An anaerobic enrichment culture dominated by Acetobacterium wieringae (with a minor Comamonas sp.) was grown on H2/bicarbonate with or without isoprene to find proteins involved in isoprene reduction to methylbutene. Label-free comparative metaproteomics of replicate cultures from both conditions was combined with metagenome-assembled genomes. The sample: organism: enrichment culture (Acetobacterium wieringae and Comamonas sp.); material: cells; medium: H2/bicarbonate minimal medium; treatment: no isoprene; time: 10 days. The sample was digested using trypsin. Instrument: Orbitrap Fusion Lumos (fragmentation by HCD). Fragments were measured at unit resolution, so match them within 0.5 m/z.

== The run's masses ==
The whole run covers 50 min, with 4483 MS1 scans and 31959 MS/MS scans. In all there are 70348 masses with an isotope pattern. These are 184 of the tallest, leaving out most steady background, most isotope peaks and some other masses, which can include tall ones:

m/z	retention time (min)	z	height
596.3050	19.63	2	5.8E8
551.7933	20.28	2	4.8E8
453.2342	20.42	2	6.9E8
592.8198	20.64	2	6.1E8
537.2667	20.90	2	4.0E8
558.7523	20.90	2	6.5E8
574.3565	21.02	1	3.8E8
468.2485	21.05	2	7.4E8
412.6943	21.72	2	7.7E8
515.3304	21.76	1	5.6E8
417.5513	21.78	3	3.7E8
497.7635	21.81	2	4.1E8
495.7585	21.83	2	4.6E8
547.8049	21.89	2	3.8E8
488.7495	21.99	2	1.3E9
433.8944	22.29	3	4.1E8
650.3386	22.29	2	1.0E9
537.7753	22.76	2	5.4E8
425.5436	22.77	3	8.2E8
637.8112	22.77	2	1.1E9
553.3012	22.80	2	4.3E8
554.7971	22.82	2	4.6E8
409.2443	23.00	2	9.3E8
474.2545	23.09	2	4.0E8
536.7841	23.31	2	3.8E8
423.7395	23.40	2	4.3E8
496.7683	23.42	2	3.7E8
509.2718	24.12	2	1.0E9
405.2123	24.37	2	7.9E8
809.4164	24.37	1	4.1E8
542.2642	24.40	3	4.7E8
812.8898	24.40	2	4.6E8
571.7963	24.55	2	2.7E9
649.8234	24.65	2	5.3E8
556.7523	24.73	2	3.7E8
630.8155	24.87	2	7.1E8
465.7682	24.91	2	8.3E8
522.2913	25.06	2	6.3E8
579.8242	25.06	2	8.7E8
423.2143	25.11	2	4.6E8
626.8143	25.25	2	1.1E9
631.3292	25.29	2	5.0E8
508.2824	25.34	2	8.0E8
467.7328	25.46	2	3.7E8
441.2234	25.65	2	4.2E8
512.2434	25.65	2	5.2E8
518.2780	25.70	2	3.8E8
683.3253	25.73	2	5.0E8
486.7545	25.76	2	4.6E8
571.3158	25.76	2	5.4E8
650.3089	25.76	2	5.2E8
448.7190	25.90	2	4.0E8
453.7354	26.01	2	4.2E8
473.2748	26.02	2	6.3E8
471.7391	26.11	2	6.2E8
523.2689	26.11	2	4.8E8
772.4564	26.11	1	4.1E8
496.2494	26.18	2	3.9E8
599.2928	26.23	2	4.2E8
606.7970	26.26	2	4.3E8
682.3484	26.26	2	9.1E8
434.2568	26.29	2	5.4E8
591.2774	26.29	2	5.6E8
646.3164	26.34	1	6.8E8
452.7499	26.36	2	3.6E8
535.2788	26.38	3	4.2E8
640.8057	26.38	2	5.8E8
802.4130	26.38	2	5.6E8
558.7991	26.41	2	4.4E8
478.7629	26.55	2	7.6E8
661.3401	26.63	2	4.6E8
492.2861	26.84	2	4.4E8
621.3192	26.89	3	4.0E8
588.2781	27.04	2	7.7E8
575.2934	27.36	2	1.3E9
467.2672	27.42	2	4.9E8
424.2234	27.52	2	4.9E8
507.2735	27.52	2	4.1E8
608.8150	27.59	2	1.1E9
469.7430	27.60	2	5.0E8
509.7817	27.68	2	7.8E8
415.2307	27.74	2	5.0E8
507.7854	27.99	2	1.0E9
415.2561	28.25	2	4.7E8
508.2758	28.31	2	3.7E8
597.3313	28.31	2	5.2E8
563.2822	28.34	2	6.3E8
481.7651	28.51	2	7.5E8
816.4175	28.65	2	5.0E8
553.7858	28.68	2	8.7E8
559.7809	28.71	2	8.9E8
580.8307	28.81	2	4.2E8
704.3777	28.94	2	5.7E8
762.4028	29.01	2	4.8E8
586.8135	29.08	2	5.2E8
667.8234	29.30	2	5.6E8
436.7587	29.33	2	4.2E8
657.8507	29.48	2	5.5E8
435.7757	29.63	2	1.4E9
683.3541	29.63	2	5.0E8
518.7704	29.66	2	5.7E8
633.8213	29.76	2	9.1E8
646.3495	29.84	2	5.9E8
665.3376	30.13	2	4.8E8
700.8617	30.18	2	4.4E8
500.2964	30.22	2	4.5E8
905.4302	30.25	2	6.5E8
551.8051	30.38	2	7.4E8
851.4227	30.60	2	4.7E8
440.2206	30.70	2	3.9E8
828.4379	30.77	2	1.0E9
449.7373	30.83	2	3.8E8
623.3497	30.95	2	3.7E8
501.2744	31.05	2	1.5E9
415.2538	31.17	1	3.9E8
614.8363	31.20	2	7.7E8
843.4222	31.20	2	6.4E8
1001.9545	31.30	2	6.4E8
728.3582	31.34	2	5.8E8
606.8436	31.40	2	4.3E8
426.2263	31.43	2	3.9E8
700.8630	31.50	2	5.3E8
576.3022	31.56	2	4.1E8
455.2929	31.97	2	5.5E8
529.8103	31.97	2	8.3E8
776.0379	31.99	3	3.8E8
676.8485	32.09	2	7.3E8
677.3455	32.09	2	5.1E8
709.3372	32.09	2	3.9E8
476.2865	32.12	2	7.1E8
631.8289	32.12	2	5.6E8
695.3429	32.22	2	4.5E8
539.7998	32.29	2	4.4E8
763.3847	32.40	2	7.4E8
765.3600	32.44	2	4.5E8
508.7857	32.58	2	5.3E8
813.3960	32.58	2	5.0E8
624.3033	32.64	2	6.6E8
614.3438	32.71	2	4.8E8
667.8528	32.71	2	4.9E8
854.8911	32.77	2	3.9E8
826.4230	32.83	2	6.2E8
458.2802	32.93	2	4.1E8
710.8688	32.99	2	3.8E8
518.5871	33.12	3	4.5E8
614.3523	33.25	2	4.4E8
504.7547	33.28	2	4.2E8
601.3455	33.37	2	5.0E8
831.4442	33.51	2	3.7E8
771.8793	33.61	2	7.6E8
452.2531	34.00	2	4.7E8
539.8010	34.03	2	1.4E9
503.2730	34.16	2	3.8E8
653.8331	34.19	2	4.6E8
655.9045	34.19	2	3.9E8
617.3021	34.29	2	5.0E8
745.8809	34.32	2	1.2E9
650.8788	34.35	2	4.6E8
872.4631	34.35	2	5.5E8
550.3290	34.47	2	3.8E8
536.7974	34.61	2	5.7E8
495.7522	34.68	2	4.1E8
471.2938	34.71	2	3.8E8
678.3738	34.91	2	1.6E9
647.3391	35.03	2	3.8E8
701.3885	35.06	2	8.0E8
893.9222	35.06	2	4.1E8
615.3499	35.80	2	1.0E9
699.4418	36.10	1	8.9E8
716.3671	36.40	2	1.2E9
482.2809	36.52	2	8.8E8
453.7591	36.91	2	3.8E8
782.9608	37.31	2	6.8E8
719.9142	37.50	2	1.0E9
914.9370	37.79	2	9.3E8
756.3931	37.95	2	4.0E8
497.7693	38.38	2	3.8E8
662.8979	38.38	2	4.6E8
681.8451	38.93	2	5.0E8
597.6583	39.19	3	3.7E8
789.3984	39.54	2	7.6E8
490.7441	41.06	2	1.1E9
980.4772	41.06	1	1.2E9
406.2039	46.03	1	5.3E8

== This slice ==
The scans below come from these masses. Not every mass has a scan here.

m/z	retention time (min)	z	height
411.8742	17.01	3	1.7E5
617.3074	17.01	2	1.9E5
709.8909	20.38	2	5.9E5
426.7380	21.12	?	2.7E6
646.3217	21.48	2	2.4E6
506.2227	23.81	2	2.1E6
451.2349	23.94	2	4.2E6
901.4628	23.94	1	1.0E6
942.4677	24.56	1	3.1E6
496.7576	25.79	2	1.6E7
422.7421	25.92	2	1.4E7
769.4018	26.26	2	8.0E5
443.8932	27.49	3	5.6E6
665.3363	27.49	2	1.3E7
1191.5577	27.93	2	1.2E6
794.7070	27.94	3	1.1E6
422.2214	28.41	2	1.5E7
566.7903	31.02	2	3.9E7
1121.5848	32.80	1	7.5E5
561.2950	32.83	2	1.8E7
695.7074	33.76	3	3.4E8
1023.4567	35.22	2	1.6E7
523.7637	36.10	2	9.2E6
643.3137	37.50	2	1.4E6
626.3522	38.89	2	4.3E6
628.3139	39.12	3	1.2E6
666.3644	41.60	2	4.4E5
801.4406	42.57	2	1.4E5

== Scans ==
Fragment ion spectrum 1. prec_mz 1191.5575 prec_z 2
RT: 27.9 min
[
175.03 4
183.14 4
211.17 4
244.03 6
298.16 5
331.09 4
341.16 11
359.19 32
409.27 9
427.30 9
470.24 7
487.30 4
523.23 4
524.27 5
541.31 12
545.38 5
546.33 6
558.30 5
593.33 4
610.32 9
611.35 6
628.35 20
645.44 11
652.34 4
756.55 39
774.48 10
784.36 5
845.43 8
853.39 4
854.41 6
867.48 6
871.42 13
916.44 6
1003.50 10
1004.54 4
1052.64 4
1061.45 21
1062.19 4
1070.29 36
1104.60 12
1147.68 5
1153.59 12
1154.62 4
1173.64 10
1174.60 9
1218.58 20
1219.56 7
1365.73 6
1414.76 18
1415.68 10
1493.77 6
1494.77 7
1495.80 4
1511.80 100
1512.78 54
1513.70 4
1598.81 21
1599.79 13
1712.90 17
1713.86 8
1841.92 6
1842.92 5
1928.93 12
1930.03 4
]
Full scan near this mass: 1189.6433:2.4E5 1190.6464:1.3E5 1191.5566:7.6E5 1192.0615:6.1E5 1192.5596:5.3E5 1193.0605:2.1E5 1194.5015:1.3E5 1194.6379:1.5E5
Candidate: NEPLSENSPPVNTSAAESAQPDK (confidence 0.99)
Peak assignments: 341.16 [b3+], 359.19 [y3+], 470.24 [y4-NH3+], 487.30 [y4+], 523.23 [b5-H2O+], 524.27 [b5-NH3+], 541.31 [b5+], 558.30 [y5+], 628.35 [y6-NH3+], 645.44 [y6+], 652.34 [b6-H2O+], 756.55 [y15++], 774.48 [y7+], 784.36 [b7+], 845.43 [y8+], 853.39 [b8-H2O+], 854.41 [b8-NH3+], 871.42 [b8+], 916.44 [y9+], 1003.50 [y10+], 1004.54 [y10+ isotope], 1070.29 [y21++], 1104.60 [y11+], 1147.68 [b11-NH3+], 1218.58 [y12+], 1219.56 [y12+ isotope], 1414.76 [y14+], 1415.68 [y14+ isotope], 1493.77 [y15-H2O+], 1494.77 [y15-NH3+], 1495.80 [y15-NH3+ isotope], 1511.80 [y15+], 1512.78 [y15+ isotope], 1598.81 [y16+], 1599.79 [y16+ isotope], 1712.90 [y17+], 1713.86 [y17+ isotope], 1841.92 [y18+], 1842.92 [y18+ isotope], 1928.93 [y19+], 1930.03 [y19+ isotope]

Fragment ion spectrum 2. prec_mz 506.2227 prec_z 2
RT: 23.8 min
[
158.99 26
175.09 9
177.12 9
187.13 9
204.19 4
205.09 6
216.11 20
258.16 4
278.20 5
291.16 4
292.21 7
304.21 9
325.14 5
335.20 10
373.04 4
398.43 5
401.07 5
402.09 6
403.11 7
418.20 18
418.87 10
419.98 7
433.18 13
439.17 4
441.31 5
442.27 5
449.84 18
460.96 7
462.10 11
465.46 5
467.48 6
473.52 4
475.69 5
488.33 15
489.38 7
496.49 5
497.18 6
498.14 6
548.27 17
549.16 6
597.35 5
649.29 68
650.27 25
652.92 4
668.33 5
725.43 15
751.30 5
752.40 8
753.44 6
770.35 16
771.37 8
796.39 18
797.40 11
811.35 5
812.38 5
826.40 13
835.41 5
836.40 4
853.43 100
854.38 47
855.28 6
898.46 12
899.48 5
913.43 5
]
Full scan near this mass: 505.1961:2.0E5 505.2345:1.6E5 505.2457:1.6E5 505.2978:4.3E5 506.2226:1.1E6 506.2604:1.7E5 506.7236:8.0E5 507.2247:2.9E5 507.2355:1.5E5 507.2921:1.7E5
Candidate: SAGFTDEER (confidence 0.99)
Peak assignments: 158.99 [b2+], 175.09 [y1+], 216.11 [b3+], 304.21 [y2+], 325.14 [y5++], 335.20 [a4+], 418.20 [y7-H2O++], 433.18 [y3+], 548.27 [y4+], 549.16 [y4+ isotope], 649.29 [y5+], 650.27 [y5+ isotope], 796.39 [y6+], 797.40 [y6+ isotope], 835.41 [y7-H2O+], 853.43 [y7+], 854.38 [y7+ isotope]

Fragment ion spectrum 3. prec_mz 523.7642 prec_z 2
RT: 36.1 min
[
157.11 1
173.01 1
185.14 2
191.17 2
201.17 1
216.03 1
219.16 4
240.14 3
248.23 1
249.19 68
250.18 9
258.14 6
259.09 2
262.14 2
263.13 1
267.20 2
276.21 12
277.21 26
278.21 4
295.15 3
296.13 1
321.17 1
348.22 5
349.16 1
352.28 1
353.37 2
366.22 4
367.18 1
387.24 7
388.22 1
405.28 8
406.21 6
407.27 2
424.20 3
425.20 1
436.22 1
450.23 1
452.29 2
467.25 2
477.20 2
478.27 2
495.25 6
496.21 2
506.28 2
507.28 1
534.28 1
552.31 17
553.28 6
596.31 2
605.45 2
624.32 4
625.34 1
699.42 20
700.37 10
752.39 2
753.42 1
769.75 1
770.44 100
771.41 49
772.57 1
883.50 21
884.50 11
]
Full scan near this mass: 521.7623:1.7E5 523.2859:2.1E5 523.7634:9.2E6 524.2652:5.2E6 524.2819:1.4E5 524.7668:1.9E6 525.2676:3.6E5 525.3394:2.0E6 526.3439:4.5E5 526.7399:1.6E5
Candidate: YLAFFEEK (confidence 0.99)
Peak assignments: 249.19 [a2+], 258.14 [y2-H2O+], 276.21 [y2+], 277.21 [b2+], 348.22 [b3+], 387.24 [y3-H2O+], 405.28 [y3+], 467.25 [a4+], 477.20 [b4-H2O+], 495.25 [b4+], 496.21 [b4+ isotope], 552.31 [y4+], 553.28 [y4+ isotope], 624.32 [b5-H2O+], 625.34 [b5-H2O+ isotope], 699.42 [y5+], 700.37 [y5+ isotope], 770.44 [y6+], 883.50 [y7+], 884.50 [y7+ isotope]

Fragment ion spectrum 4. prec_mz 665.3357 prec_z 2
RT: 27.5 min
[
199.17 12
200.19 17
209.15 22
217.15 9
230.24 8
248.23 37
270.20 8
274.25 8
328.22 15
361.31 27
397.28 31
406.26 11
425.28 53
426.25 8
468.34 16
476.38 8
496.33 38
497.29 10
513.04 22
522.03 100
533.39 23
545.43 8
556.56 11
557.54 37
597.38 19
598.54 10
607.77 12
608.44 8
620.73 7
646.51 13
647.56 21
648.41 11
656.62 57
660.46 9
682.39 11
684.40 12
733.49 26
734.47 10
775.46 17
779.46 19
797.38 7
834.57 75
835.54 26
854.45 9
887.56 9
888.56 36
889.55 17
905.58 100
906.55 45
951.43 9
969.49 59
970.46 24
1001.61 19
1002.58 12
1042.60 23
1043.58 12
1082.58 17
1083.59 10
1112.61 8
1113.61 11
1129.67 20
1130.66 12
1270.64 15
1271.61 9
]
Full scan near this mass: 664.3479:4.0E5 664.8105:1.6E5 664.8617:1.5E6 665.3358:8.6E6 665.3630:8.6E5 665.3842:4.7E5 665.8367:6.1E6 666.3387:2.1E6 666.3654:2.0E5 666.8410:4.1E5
Candidate: DTAHATSIGDLTK (confidence 0.99)
Peak assignments: 199.17 [b2-H2O+], 217.15 [b2+], 230.24 [y2-H2O+], 248.23 [y2+], 270.20 [b3-H2O+], 361.31 [y3+], 397.28 [a4+], 425.28 [b4+], 426.25 [b4+ isotope], 468.34 [a5+], 476.38 [y4+], 496.33 [b5+], 497.29 [b5+ isotope], 522.03 [y10++], 533.39 [y5+], 557.54 [y11++], 597.38 [b6+], 646.51 [y6+], 656.62 [p-H2O++], 684.40 [b7+], 733.49 [y7+], 734.47 [y7+ isotope], 779.46 [b8-H2O+], 797.38 [b8+], 834.57 [y8+], 835.54 [y8+ isotope], 854.45 [b9+], 887.56 [y9-H2O+], 888.56 [y9-NH3+], 889.55 [y9-NH3+ isotope], 905.58 [y9+], 906.55 [y9+ isotope], 951.43 [b10-H2O+], 969.49 [b10+], 970.46 [b10+ isotope], 1042.60 [y10+], 1043.58 [y10+ isotope], 1082.58 [b11+], 1083.59 [b11+ isotope], 1113.61 [y11+]

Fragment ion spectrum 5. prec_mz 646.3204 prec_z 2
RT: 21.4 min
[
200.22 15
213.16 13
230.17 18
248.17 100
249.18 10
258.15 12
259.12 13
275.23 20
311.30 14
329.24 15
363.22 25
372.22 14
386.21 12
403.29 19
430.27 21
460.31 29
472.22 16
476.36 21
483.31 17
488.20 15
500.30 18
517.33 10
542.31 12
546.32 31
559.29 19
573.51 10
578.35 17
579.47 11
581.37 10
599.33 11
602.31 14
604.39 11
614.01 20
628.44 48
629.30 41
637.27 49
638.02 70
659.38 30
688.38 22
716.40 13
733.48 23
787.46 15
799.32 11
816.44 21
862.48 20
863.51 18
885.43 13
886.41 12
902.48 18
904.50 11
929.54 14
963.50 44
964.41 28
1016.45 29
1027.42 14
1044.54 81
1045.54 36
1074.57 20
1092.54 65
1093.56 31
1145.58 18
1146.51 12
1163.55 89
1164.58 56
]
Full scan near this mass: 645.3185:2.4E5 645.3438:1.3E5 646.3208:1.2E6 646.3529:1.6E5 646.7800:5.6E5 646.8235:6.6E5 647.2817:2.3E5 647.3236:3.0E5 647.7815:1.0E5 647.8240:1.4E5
Candidate: KAETEEQLDTK (confidence 0.99)
Peak assignments: 200.22 [b2+], 230.17 [y2-H2O+], 248.17 [y2+], 311.30 [b3-H2O+], 329.24 [b3+], 363.22 [y3+], 430.27 [b4+], 476.36 [y4+], 542.31 [b5-NH3+], 559.29 [b5+], 573.51 [b10++ or y10-H2O++], 604.39 [y5+], 637.27 [p-H2O++], 688.38 [b6+], 716.40 [y6-NH3+], 733.48 [y6+], 799.32 [b7-NH3+], 816.44 [b7+], 862.48 [y7+], 929.54 [b8+], 963.50 [y8+], 964.41 [y8+ isotope], 1027.42 [b9-NH3+], 1044.54 [b9+], 1045.54 [b9+ isotope], 1074.57 [y9-H2O+], 1092.54 [y9+], 1093.56 [y9+ isotope], 1145.58 [b10+], 1163.55 [y10+], 1164.58 [y10+ isotope]

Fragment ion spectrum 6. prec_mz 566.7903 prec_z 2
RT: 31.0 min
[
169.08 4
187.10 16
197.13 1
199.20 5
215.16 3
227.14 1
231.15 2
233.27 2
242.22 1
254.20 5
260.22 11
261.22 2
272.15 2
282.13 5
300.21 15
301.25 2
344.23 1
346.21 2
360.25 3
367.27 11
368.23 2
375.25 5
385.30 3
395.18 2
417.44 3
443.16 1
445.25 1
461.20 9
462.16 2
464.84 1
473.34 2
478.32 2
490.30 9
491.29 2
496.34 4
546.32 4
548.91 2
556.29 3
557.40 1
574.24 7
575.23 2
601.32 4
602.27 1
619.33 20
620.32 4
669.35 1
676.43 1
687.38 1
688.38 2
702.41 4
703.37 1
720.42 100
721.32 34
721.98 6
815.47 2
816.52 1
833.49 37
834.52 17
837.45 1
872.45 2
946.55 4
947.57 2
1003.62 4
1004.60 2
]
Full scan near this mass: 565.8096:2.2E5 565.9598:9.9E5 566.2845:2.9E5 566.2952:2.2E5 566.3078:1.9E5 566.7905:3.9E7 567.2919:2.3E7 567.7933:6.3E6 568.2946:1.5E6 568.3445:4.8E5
Candidate: EGLITEDDLK (confidence 0.99)
Peak assignments: 169.08 [b2-H2O+], 187.10 [b2+], 260.22 [y2+], 272.15 [a3+], 282.13 [b3-H2O+], 300.21 [b3+], 375.25 [y3+], 385.30 [a4+], 395.18 [b4-H2O+], 417.44 [y7++], 490.30 [y4+], 491.29 [y4+ isotope], 496.34 [b5-H2O+], 601.32 [y5-H2O+], 619.33 [y5+], 620.32 [y5+ isotope], 702.41 [y6-H2O+], 720.42 [y6+], 721.32 [y6+ isotope], 815.47 [y7-H2O+], 833.49 [y7+], 834.52 [y7+ isotope], 946.55 [y8+], 947.57 [y8+ isotope], 1003.62 [y9+], 1004.60 [y9+ isotope]

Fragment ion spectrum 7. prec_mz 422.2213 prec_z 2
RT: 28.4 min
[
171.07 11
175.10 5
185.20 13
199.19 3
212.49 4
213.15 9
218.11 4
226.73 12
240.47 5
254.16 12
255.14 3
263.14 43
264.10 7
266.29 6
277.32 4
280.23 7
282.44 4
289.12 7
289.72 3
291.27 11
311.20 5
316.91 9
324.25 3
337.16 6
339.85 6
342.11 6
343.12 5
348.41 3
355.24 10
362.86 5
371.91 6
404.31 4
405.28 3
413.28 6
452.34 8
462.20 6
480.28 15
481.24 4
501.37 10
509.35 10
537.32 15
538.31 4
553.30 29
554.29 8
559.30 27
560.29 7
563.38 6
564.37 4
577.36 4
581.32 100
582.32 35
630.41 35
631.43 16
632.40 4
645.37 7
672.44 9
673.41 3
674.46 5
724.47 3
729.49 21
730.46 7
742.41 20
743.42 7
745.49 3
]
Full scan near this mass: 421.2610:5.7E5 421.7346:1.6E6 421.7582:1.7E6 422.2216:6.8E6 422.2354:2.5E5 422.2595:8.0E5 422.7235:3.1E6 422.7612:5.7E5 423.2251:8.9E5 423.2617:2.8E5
Candidate: TPRPEPF (confidence 0.98)
Peak assignments: 171.07 [a2+], 199.19 [b2+], 226.73 [b4++], 263.14 [y2+], 291.27 [b5++], 337.16 [b3-H2O+], 355.24 [b3+], 452.34 [b4+], 553.30 [a5+], 563.38 [b5-H2O+], 581.32 [b5+], 582.32 [b5+ isotope], 645.37 [y5+], 724.47 [y6-H2O+], 742.41 [y6+], 743.42 [y6+ isotope]

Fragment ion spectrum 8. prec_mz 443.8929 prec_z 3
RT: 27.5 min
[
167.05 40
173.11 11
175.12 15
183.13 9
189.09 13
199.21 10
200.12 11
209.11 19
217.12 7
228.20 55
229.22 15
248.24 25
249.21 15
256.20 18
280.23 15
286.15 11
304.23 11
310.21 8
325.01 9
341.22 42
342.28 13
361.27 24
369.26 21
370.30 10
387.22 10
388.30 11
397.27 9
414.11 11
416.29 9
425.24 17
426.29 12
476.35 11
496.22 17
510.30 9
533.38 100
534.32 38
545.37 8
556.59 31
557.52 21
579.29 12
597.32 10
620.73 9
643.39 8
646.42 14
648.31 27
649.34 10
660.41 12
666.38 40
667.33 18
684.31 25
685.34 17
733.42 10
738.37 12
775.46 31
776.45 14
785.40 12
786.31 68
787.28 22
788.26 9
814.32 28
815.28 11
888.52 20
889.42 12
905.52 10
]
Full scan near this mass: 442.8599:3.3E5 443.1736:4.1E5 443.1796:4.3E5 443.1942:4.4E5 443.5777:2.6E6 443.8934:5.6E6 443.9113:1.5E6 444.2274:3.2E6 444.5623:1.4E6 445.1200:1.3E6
Same neutral mass as scan 4, in a different charge state and at about the same time. The peaks in common include scan 4's b7+, y2+, y3+, y4+, y5+, y6+, y7+ and y9+.
Candidate: DTAHATSIGDLTK (confidence 0.99)
Peak assignments: 189.09 [a2+], 217.12 [b2+], 248.24 [y2+], 361.27 [y3+], 397.27 [a4+], 425.24 [b4+], 476.35 [y4+], 496.22 [b5+], 533.38 [y5+], 534.32 [y5+ isotope], 579.29 [b6-H2O+], 597.32 [b6+], 646.42 [y6+], 684.31 [b7+], 733.42 [y7+], 905.52 [y9+]

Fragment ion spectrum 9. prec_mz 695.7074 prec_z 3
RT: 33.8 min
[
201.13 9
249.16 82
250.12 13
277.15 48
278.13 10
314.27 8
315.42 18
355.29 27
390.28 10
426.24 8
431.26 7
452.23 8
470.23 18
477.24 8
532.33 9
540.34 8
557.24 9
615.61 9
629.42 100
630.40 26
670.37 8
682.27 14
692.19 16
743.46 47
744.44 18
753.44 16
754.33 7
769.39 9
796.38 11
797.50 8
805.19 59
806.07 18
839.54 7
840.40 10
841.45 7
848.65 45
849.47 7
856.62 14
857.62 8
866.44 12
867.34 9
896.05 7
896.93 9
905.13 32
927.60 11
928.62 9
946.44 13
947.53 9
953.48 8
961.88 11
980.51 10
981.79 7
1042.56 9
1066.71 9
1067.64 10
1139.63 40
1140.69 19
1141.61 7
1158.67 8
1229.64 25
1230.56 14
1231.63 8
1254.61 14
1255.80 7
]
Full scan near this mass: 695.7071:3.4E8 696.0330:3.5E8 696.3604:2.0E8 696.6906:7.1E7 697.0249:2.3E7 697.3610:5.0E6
Candidate: none found

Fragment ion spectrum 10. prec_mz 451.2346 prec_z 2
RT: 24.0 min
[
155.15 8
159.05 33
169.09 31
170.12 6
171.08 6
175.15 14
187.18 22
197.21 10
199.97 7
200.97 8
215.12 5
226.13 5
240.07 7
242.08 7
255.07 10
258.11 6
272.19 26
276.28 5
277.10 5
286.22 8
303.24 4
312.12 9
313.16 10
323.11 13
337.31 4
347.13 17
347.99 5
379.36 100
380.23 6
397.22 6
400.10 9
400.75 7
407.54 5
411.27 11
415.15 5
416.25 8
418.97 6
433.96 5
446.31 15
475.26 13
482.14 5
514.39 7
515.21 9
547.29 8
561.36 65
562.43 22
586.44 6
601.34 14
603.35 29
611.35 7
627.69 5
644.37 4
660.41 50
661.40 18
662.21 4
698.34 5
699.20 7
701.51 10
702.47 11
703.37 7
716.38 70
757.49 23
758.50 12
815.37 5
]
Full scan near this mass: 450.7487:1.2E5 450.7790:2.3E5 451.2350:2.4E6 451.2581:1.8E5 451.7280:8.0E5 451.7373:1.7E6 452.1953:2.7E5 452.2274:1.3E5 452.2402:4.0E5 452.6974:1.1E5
Candidate: SGPVDVAEK (confidence 0.98)
Peak assignments: 242.08 [b3+], 258.11 [y2-H2O+], 272.19 [y5-H2O++], 276.28 [y2+], 347.13 [y3+], 379.36 [y7++], 446.31 [y4+], 561.36 [y5+], 562.43 [y5+ isotope], 660.41 [y6+], 661.40 [y6+ isotope], 757.49 [y7+], 758.50 [y7+ isotope]

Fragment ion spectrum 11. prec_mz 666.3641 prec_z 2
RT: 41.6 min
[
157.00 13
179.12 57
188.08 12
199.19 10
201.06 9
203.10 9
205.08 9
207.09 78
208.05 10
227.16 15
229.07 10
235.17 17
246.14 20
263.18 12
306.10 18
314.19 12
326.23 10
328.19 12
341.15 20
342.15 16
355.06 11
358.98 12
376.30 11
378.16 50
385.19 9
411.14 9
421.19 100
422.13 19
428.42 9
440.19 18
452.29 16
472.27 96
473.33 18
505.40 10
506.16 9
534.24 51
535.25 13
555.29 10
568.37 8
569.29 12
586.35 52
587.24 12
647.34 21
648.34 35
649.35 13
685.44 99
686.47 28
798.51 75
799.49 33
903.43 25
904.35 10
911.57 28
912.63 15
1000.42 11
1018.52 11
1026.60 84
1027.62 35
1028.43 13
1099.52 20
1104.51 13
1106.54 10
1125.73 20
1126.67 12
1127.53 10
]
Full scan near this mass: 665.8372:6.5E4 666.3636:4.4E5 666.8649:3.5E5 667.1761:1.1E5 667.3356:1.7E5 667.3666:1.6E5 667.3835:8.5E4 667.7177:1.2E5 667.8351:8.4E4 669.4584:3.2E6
Candidate: (carb)-YVDLIVNPEVK (confidence 0.90)
Peak assignments: 179.12 [a1+], 207.09 [b1+], 246.14 [y2+], 306.10 [b2+], 421.19 [b3+], 422.13 [b3+ isotope], 472.27 [y4+], 473.33 [y4+ isotope], 534.24 [b4+], 535.25 [b4+ isotope], 568.37 [y5-H2O+], 569.29 [y5-NH3+], 586.35 [y5+], 587.24 [y5+ isotope], 647.34 [b5+], 685.44 [y6+], 686.47 [y6+ isotope], 798.51 [y7+], 799.49 [y7+ isotope], 911.57 [y8+], 912.63 [y8+ isotope], 1026.60 [y9+], 1027.62 [y9+ isotope], 1125.73 [y10+], 1126.67 [y10+ isotope]

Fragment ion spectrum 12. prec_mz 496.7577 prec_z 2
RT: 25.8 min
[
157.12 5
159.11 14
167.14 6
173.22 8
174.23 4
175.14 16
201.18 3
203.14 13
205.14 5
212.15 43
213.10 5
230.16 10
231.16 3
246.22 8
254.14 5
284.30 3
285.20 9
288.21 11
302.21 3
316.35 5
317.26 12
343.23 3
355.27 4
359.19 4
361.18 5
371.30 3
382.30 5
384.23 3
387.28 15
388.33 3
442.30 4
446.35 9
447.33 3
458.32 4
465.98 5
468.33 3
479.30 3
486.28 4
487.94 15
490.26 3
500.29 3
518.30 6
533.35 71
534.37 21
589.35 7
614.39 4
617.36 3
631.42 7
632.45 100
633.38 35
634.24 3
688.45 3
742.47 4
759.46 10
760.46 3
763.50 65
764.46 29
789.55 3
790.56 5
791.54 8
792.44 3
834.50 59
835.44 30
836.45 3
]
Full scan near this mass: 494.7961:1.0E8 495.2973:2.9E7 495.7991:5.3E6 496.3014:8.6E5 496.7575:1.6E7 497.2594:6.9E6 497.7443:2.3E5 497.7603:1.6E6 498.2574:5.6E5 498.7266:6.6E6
Candidate: GTAMVSEAVK (confidence 0.99)
Peak assignments: 159.11 [b2+], 212.15 [b3-H2O+], 230.16 [b3+], 246.22 [y2+], 317.26 [y3+], 343.23 [b4-H2O+], 361.18 [b4+], 382.30 [y7++], 442.30 [b5-H2O+], 446.35 [y4+], 447.33 [y4+ isotope], 468.33 [y9++], 487.94 [p-H2O++], 533.35 [y5+], 534.37 [y5+ isotope], 614.39 [y6-H2O+], 632.45 [y6+], 633.38 [y6+ isotope], 763.50 [y7+], 764.46 [y7+ isotope], 834.50 [y8+], 835.44 [y8+ isotope]

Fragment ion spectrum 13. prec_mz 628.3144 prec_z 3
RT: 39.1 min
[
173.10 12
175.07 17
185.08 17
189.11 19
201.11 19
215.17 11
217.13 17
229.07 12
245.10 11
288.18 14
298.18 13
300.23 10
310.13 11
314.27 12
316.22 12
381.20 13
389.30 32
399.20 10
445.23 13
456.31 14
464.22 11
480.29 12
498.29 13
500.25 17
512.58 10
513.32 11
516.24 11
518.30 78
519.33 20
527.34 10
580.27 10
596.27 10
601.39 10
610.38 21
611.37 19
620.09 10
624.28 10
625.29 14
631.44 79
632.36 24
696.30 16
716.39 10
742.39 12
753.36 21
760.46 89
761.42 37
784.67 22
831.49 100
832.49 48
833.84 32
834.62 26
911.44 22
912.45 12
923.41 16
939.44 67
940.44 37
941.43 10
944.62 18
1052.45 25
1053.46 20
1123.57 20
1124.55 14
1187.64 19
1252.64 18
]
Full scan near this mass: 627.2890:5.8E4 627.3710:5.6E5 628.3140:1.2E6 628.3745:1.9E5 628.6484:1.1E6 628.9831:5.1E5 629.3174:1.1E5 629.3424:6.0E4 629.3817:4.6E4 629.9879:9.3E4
Candidate: DTVGDHAGWLAEIETIR (confidence 0.99)
Peak assignments: 175.07 [y1+], 189.11 [a2+], 217.13 [b2+], 288.18 [y2+ or a3+], 298.18 [b3-H2O+], 316.22 [b3+], 389.30 [y3+], 518.30 [y4+], 519.33 [y4+ isotope], 625.29 [b6+], 631.44 [y5+], 632.36 [y5+ isotope], 696.30 [b7+], 753.36 [b8+], 760.46 [y6+], 761.42 [y6+ isotope], 784.67 [y14++], 831.49 [y7+], 832.49 [y7+ isotope], 833.84 [y15++], 939.44 [b9+], 940.44 [b9+ isotope], 944.62 [y8+], 1052.45 [b10+], 1053.46 [b10+ isotope], 1123.57 [b11+], 1124.55 [b11+ isotope], 1187.64 [y10+], 1252.64 [b12+]

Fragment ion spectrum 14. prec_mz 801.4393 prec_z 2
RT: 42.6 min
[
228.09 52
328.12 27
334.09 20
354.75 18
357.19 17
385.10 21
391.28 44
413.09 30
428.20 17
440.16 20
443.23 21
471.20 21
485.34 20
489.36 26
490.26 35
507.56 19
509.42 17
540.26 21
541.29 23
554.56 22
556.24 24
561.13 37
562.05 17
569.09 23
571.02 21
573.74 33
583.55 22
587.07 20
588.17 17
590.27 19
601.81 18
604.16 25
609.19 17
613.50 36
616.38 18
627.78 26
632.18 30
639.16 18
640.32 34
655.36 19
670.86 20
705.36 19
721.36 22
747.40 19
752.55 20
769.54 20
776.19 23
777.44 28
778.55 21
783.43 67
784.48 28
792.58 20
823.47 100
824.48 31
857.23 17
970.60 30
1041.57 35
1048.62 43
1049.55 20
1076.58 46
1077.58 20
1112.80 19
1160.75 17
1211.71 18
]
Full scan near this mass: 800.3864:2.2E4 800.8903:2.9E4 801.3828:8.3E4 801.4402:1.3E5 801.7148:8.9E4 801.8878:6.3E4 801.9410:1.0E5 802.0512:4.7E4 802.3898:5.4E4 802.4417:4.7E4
Candidate: (carb)-IAYVAAM(ox)PIPEVIR (confidence 0.90)
Peak assignments: 228.09 [b2+], 391.28 [b3+], 490.26 [b4+], 561.13 [b5+], 562.05 [b5+ isotope], 613.50 [y5+], 632.18 [b6+], 792.58 [p-H2O++], 823.47 [y7+], 824.48 [y7+ isotope], 970.60 [y8+], 1041.57 [y9+], 1112.80 [y10+], 1211.71 [y11+]

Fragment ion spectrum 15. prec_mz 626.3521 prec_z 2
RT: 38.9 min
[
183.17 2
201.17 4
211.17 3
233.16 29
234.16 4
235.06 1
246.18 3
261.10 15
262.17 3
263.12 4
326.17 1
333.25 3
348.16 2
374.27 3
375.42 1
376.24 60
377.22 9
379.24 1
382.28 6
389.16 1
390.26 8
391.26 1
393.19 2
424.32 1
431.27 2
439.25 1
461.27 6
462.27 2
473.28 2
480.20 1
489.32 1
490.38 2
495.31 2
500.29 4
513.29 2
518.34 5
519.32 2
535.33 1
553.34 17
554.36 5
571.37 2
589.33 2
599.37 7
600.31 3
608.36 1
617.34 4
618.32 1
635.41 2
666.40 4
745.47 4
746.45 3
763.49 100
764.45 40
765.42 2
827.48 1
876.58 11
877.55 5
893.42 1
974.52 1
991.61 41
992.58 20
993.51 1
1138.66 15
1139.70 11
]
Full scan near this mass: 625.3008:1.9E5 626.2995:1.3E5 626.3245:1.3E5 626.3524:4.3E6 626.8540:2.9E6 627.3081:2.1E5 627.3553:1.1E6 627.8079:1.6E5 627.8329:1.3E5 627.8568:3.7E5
Candidate: IFDIPIYGSVK (confidence 0.99)
Peak assignments: 233.16 [a2+], 246.18 [y2+], 261.10 [b2+], 333.25 [y3+], 376.24 [b3+], 377.22 [b3+ isotope], 382.28 [y7++], 390.26 [y4+], 391.26 [y4+ isotope], 461.27 [a4+], 553.34 [y5+], 554.36 [y5+ isotope], 617.34 [p-H2O++], 666.40 [y6+], 745.47 [y7-H2O+], 763.49 [y7+], 764.45 [y7+ isotope], 876.58 [y8+], 877.55 [y8+ isotope], 991.61 [y9+], 992.58 [y9+ isotope], 1138.66 [y10+], 1139.70 [y10+ isotope]

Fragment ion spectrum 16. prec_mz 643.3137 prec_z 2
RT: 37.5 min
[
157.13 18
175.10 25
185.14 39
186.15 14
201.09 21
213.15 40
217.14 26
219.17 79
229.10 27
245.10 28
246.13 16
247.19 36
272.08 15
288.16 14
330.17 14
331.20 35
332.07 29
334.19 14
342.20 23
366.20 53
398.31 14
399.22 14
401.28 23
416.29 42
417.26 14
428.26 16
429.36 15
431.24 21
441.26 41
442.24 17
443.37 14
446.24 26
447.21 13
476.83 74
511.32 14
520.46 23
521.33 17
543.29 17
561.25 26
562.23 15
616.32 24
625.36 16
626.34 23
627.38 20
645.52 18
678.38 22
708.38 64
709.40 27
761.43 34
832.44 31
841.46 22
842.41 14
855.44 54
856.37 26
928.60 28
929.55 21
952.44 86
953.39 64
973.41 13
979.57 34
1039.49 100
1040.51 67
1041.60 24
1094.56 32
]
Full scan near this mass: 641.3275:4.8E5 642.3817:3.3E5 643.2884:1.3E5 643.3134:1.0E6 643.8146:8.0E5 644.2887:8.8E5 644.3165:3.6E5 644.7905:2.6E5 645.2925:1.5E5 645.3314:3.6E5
Candidate: FVSPFFDDGVR (confidence 0.99)
Peak assignments: 157.13 [y1-H2O+], 175.10 [y1+], 219.17 [a2+], 229.10 [b2-H2O+], 247.19 [b2+], 331.20 [y3+], 334.19 [b3+], 428.26 [y4-H2O+ or y7++], 431.24 [b4+], 446.24 [y4+], 476.83 [y8++], 520.46 [y9++], 543.29 [y5-H2O+], 561.25 [y5+], 708.38 [y6+], 709.40 [y6+ isotope], 855.44 [y7+], 856.37 [y7+ isotope], 952.44 [y8+], 953.39 [y8+ isotope], 1039.49 [y9+], 1040.51 [y9+ isotope]

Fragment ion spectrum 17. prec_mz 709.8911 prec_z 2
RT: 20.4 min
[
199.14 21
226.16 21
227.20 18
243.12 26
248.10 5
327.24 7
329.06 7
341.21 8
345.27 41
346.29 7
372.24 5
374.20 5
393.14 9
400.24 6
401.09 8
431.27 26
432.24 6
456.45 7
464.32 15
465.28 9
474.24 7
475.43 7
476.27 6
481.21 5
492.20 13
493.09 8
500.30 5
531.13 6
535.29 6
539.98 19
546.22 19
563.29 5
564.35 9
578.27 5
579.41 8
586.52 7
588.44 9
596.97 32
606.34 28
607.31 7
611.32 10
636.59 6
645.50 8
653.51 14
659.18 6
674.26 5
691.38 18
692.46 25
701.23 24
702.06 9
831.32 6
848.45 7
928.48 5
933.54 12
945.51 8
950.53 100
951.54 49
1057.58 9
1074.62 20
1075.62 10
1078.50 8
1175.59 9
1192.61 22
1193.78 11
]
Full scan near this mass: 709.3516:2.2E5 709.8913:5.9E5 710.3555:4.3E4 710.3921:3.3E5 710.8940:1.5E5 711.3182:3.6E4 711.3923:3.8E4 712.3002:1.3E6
Candidate: IINKPQNHEPTK (confidence 0.99)
Peak assignments: 199.14 [a2+], 227.20 [b2+], 248.10 [y2+], 327.24 [y3-H2O+], 341.21 [b3+], 345.27 [y3+], 474.24 [y4+], 539.98 [y9++], 596.97 [y10++], 611.32 [y5+], 653.51 [y11++], 701.23 [p-H2O++], 928.48 [b8-NH3+], 933.54 [y8-NH3+], 945.51 [b8+], 950.53 [y8+], 951.54 [y8+ isotope], 1057.58 [b9-NH3+], 1074.62 [b9+], 1075.62 [b9+ isotope], 1078.50 [y9+], 1175.59 [y10-NH3+], 1192.61 [y10+], 1193.78 [y10+ isotope]

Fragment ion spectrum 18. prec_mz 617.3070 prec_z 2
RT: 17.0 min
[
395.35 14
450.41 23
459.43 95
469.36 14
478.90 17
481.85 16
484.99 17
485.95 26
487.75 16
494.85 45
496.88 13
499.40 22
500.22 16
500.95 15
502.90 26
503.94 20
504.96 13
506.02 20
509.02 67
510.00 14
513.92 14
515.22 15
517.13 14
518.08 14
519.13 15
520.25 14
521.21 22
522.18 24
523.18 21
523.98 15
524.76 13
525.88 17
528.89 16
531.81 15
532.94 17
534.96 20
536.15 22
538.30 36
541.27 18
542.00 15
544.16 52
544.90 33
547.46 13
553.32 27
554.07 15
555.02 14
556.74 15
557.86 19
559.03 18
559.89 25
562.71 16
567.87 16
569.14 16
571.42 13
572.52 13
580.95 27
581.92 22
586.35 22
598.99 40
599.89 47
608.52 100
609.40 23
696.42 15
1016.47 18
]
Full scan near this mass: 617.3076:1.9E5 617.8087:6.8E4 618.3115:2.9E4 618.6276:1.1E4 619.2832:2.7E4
Candidate: ERHDHNQVAK (confidence 0.95)
Peak assignments: 395.35 [a3+ or b6++], 459.43 [b7++], 509.02 [b8++], 521.21 [b4-NH3+], 538.30 [b4+], 544.16 [b9++ or y9-H2O++], 608.52 [p-H2O++], 696.42 [y6+], 1016.47 [b8+]

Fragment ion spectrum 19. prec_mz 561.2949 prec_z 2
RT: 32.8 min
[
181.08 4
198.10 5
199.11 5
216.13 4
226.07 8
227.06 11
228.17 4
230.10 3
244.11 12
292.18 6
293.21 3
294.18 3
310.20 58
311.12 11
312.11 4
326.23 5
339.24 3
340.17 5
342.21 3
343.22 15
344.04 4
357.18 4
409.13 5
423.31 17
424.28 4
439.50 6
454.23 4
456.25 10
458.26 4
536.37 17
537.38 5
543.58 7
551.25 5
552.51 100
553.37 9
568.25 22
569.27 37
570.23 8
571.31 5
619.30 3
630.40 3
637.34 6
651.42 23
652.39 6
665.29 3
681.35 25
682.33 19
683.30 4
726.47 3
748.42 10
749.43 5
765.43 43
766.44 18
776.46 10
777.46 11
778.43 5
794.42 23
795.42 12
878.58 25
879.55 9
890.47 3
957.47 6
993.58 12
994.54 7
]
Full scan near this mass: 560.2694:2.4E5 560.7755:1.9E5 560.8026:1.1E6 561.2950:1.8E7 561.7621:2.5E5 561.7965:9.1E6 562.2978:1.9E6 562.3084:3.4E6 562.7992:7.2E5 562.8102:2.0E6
Candidate: QDLNDLIYK (confidence 0.99)
Peak assignments: 216.13 [a2+], 226.07 [b2-H2O+], 227.06 [b2-NH3+], 244.11 [b2+], 292.18 [y2-H2O+], 310.20 [y2+], 326.23 [y5++], 339.24 [b3-H2O+], 340.17 [b3-NH3+], 357.18 [b3+], 423.31 [y3+], 424.28 [y3+ isotope], 454.23 [b4-NH3+], 536.37 [y4+], 537.38 [y4+ isotope], 552.51 [p-H2O++], 568.25 [b5-H2O+], 569.27 [b5-NH3+], 570.23 [b5-NH3+ isotope], 651.42 [y5+], 652.39 [y5+ isotope], 681.35 [b6-H2O+], 748.42 [y6-NH3+], 749.43 [y6-NH3+ isotope], 765.43 [y6+], 766.44 [y6+ isotope], 794.42 [b7-H2O+], 878.58 [y7+], 879.55 [y7+ isotope], 957.47 [b8-H2O+], 993.58 [y8+], 994.54 [y8+ isotope]

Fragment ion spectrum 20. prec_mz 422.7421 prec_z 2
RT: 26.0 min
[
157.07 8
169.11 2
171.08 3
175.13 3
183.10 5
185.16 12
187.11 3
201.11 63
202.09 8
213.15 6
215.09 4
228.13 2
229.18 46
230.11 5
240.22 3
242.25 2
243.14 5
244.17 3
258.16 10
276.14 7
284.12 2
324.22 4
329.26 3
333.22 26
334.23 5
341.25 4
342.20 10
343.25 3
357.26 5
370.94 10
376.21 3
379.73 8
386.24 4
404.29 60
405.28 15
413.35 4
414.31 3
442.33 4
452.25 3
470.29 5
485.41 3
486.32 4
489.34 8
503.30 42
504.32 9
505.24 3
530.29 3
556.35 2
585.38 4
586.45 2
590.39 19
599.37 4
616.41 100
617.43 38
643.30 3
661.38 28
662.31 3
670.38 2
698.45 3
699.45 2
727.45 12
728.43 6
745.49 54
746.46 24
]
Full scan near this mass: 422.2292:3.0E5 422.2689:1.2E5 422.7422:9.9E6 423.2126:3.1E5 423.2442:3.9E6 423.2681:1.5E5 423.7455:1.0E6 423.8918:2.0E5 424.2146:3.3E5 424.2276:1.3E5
Candidate: VELVAGEK (confidence 0.99)
Peak assignments: 201.11 [a2+], 229.18 [b2+], 258.16 [y2-H2O+], 276.14 [y2+], 324.22 [b3-H2O+], 333.22 [y3+], 342.20 [b3+], 386.24 [y4-H2O+], 404.29 [y4+], 405.28 [y4+ isotope], 413.35 [a4+], 485.41 [y5-H2O+], 486.32 [y5-NH3+], 503.30 [y5+], 504.32 [y5+ isotope], 599.37 [y6-NH3+], 616.41 [y6+], 617.43 [y6+ isotope], 670.38 [a7+], 698.45 [b7+], 727.45 [y7-H2O+], 745.49 [y7+], 746.46 [y7+ isotope]

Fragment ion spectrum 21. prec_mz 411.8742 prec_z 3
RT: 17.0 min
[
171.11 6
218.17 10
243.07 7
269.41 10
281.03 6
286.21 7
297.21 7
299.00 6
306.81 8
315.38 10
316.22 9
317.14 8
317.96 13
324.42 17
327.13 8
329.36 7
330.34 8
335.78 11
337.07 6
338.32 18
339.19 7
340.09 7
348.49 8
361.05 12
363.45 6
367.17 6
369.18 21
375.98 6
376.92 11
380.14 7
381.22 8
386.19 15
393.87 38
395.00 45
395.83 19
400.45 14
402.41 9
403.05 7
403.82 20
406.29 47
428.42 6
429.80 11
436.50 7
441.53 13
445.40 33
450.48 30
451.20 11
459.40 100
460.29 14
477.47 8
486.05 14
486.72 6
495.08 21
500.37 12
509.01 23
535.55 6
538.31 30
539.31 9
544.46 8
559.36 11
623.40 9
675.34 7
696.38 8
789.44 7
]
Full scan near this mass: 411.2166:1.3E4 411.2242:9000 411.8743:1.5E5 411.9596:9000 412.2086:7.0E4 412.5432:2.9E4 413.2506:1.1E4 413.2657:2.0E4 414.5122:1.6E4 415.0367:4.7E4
The same neutral mass as scan 18, in a different charge state and at about the same time. The peaks in common include scan 18's b4+, b7++, b8++ and y6+.
Candidate: ERHDHNQVAK (confidence 0.99)
Peak assignments: 218.17 [y2+], 286.21 [b2+], 338.32 [b5++], 369.18 [y9+++], 386.19 [b6-H2O++], 395.00 [b6++ or a3+], 445.40 [y4+], 450.48 [b7-H2O++], 459.40 [b7++], 509.01 [b8++], 538.31 [b4+], 539.31 [b4+ isotope], 559.36 [y5+], 675.34 [b5+], 696.38 [y6+], 789.44 [b6+]

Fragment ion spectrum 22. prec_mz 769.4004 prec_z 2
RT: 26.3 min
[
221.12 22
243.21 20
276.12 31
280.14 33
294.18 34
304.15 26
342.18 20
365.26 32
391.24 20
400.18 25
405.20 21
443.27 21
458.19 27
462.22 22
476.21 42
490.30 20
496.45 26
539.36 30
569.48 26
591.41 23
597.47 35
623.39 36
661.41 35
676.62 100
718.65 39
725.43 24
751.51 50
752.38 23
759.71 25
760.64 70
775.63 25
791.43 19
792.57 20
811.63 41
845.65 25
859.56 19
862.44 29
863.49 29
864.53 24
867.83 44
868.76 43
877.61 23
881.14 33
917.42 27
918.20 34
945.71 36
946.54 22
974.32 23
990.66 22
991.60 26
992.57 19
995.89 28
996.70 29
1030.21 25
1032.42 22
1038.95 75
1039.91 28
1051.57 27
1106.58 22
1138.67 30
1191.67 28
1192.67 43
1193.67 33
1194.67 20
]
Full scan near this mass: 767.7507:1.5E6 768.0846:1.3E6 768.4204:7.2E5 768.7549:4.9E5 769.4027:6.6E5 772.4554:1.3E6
Candidate: AN(deam)GRPPIAVNAEAEK (confidence 0.95)
Peak assignments: 276.12 [y2+], 400.18 [b4+], 458.19 [y4-H2O+], 476.21 [y4+], 496.45 [b10++], 661.41 [y6+], 676.62 [y13++], 760.64 [p-H2O++], 859.56 [b9-H2O+], 877.61 [b9+], 991.60 [b10+], 992.57 [b10+ isotope], 1138.67 [y11+], 1191.67 [b12+]

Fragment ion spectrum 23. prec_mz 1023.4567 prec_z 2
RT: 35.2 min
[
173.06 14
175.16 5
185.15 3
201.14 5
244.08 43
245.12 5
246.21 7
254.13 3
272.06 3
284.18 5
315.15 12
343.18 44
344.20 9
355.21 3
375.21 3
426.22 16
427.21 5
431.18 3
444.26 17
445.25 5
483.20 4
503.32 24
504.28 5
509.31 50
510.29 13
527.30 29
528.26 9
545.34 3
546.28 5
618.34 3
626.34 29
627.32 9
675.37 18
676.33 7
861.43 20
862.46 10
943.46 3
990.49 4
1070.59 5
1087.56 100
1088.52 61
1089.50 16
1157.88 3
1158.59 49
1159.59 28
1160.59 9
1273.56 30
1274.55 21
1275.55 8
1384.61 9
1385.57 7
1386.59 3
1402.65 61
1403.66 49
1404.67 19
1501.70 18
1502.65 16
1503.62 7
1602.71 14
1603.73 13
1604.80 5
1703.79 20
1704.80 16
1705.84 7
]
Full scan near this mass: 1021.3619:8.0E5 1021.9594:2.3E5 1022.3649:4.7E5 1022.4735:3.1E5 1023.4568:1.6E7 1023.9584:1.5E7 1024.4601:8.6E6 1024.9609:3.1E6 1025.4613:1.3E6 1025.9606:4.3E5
Candidate: (carb)-EAVTTVEDAPEWGDQEAR (confidence 0.90)
Peak assignments: 173.06 [b1+], 175.16 [y1+], 244.08 [b2+], 246.21 [y2+], 315.15 [a3+], 343.18 [b3+], 375.21 [y3+], 426.22 [b4-H2O+], 444.26 [b4+], 445.25 [b4+ isotope], 503.32 [y4+], 504.28 [y4+ isotope], 527.30 [b5-H2O+], 528.26 [b5-H2O+ isotope], 545.34 [b5+], 618.34 [y5+], 626.34 [b6-H2O+], 627.32 [b6-H2O+ isotope], 675.37 [y6+], 676.33 [y6+ isotope], 861.43 [y7+], 862.46 [y7+ isotope], 990.49 [y8+], 1070.59 [y9-NH3+], 1087.56 [y9+], 1088.52 [y9+ isotope], 1158.59 [y10+], 1159.59 [y10+ isotope], 1273.56 [y11+], 1274.55 [y11+ isotope], 1384.61 [y12-H2O+], 1402.65 [y12+], 1403.66 [y12+ isotope], 1501.70 [y13+], 1502.65 [y13+ isotope], 1602.71 [y14+], 1603.73 [y14+ isotope], 1703.79 [y15+], 1704.80 [y15+ isotope]

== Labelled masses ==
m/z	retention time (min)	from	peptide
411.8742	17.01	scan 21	ERHDHNQVAK
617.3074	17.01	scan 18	ERHDHNQVAK
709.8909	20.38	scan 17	IINKPQNHEPTK
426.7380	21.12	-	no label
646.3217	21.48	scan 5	KAETEEQLDTK
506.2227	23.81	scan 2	SAGFTDEER
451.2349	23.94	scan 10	SGPVDVAEK
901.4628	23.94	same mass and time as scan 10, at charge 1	SGPVDVAEK
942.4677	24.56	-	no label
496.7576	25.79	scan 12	GTAMVSEAVK
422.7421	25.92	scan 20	VELVAGEK
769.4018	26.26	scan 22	AN(deam)GRPPIAVNAEAEK
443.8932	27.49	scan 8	DTAHATSIGDLTK
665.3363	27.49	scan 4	DTAHATSIGDLTK
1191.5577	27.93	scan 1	NEPLSENSPPVNTSAAESAQPDK
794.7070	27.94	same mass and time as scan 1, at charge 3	NEPLSENSPPVNTSAAESAQPDK
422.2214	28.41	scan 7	TPRPEPF
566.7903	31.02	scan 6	EGLITEDDLK
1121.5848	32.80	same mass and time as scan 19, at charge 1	QDLNDLIYK
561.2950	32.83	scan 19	QDLNDLIYK
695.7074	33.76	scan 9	no label
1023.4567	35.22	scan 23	(carb)-EAVTTVEDAPEWGDQEAR
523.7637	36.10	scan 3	YLAFFEEK
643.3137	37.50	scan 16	FVSPFFDDGVR
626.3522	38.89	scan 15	IFDIPIYGSVK
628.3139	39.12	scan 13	DTVGDHAGWLAEIETIR
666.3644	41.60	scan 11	(carb)-YVDLIVNPEVK
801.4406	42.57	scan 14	(carb)-IAYVAAM(ox)PIPEVIR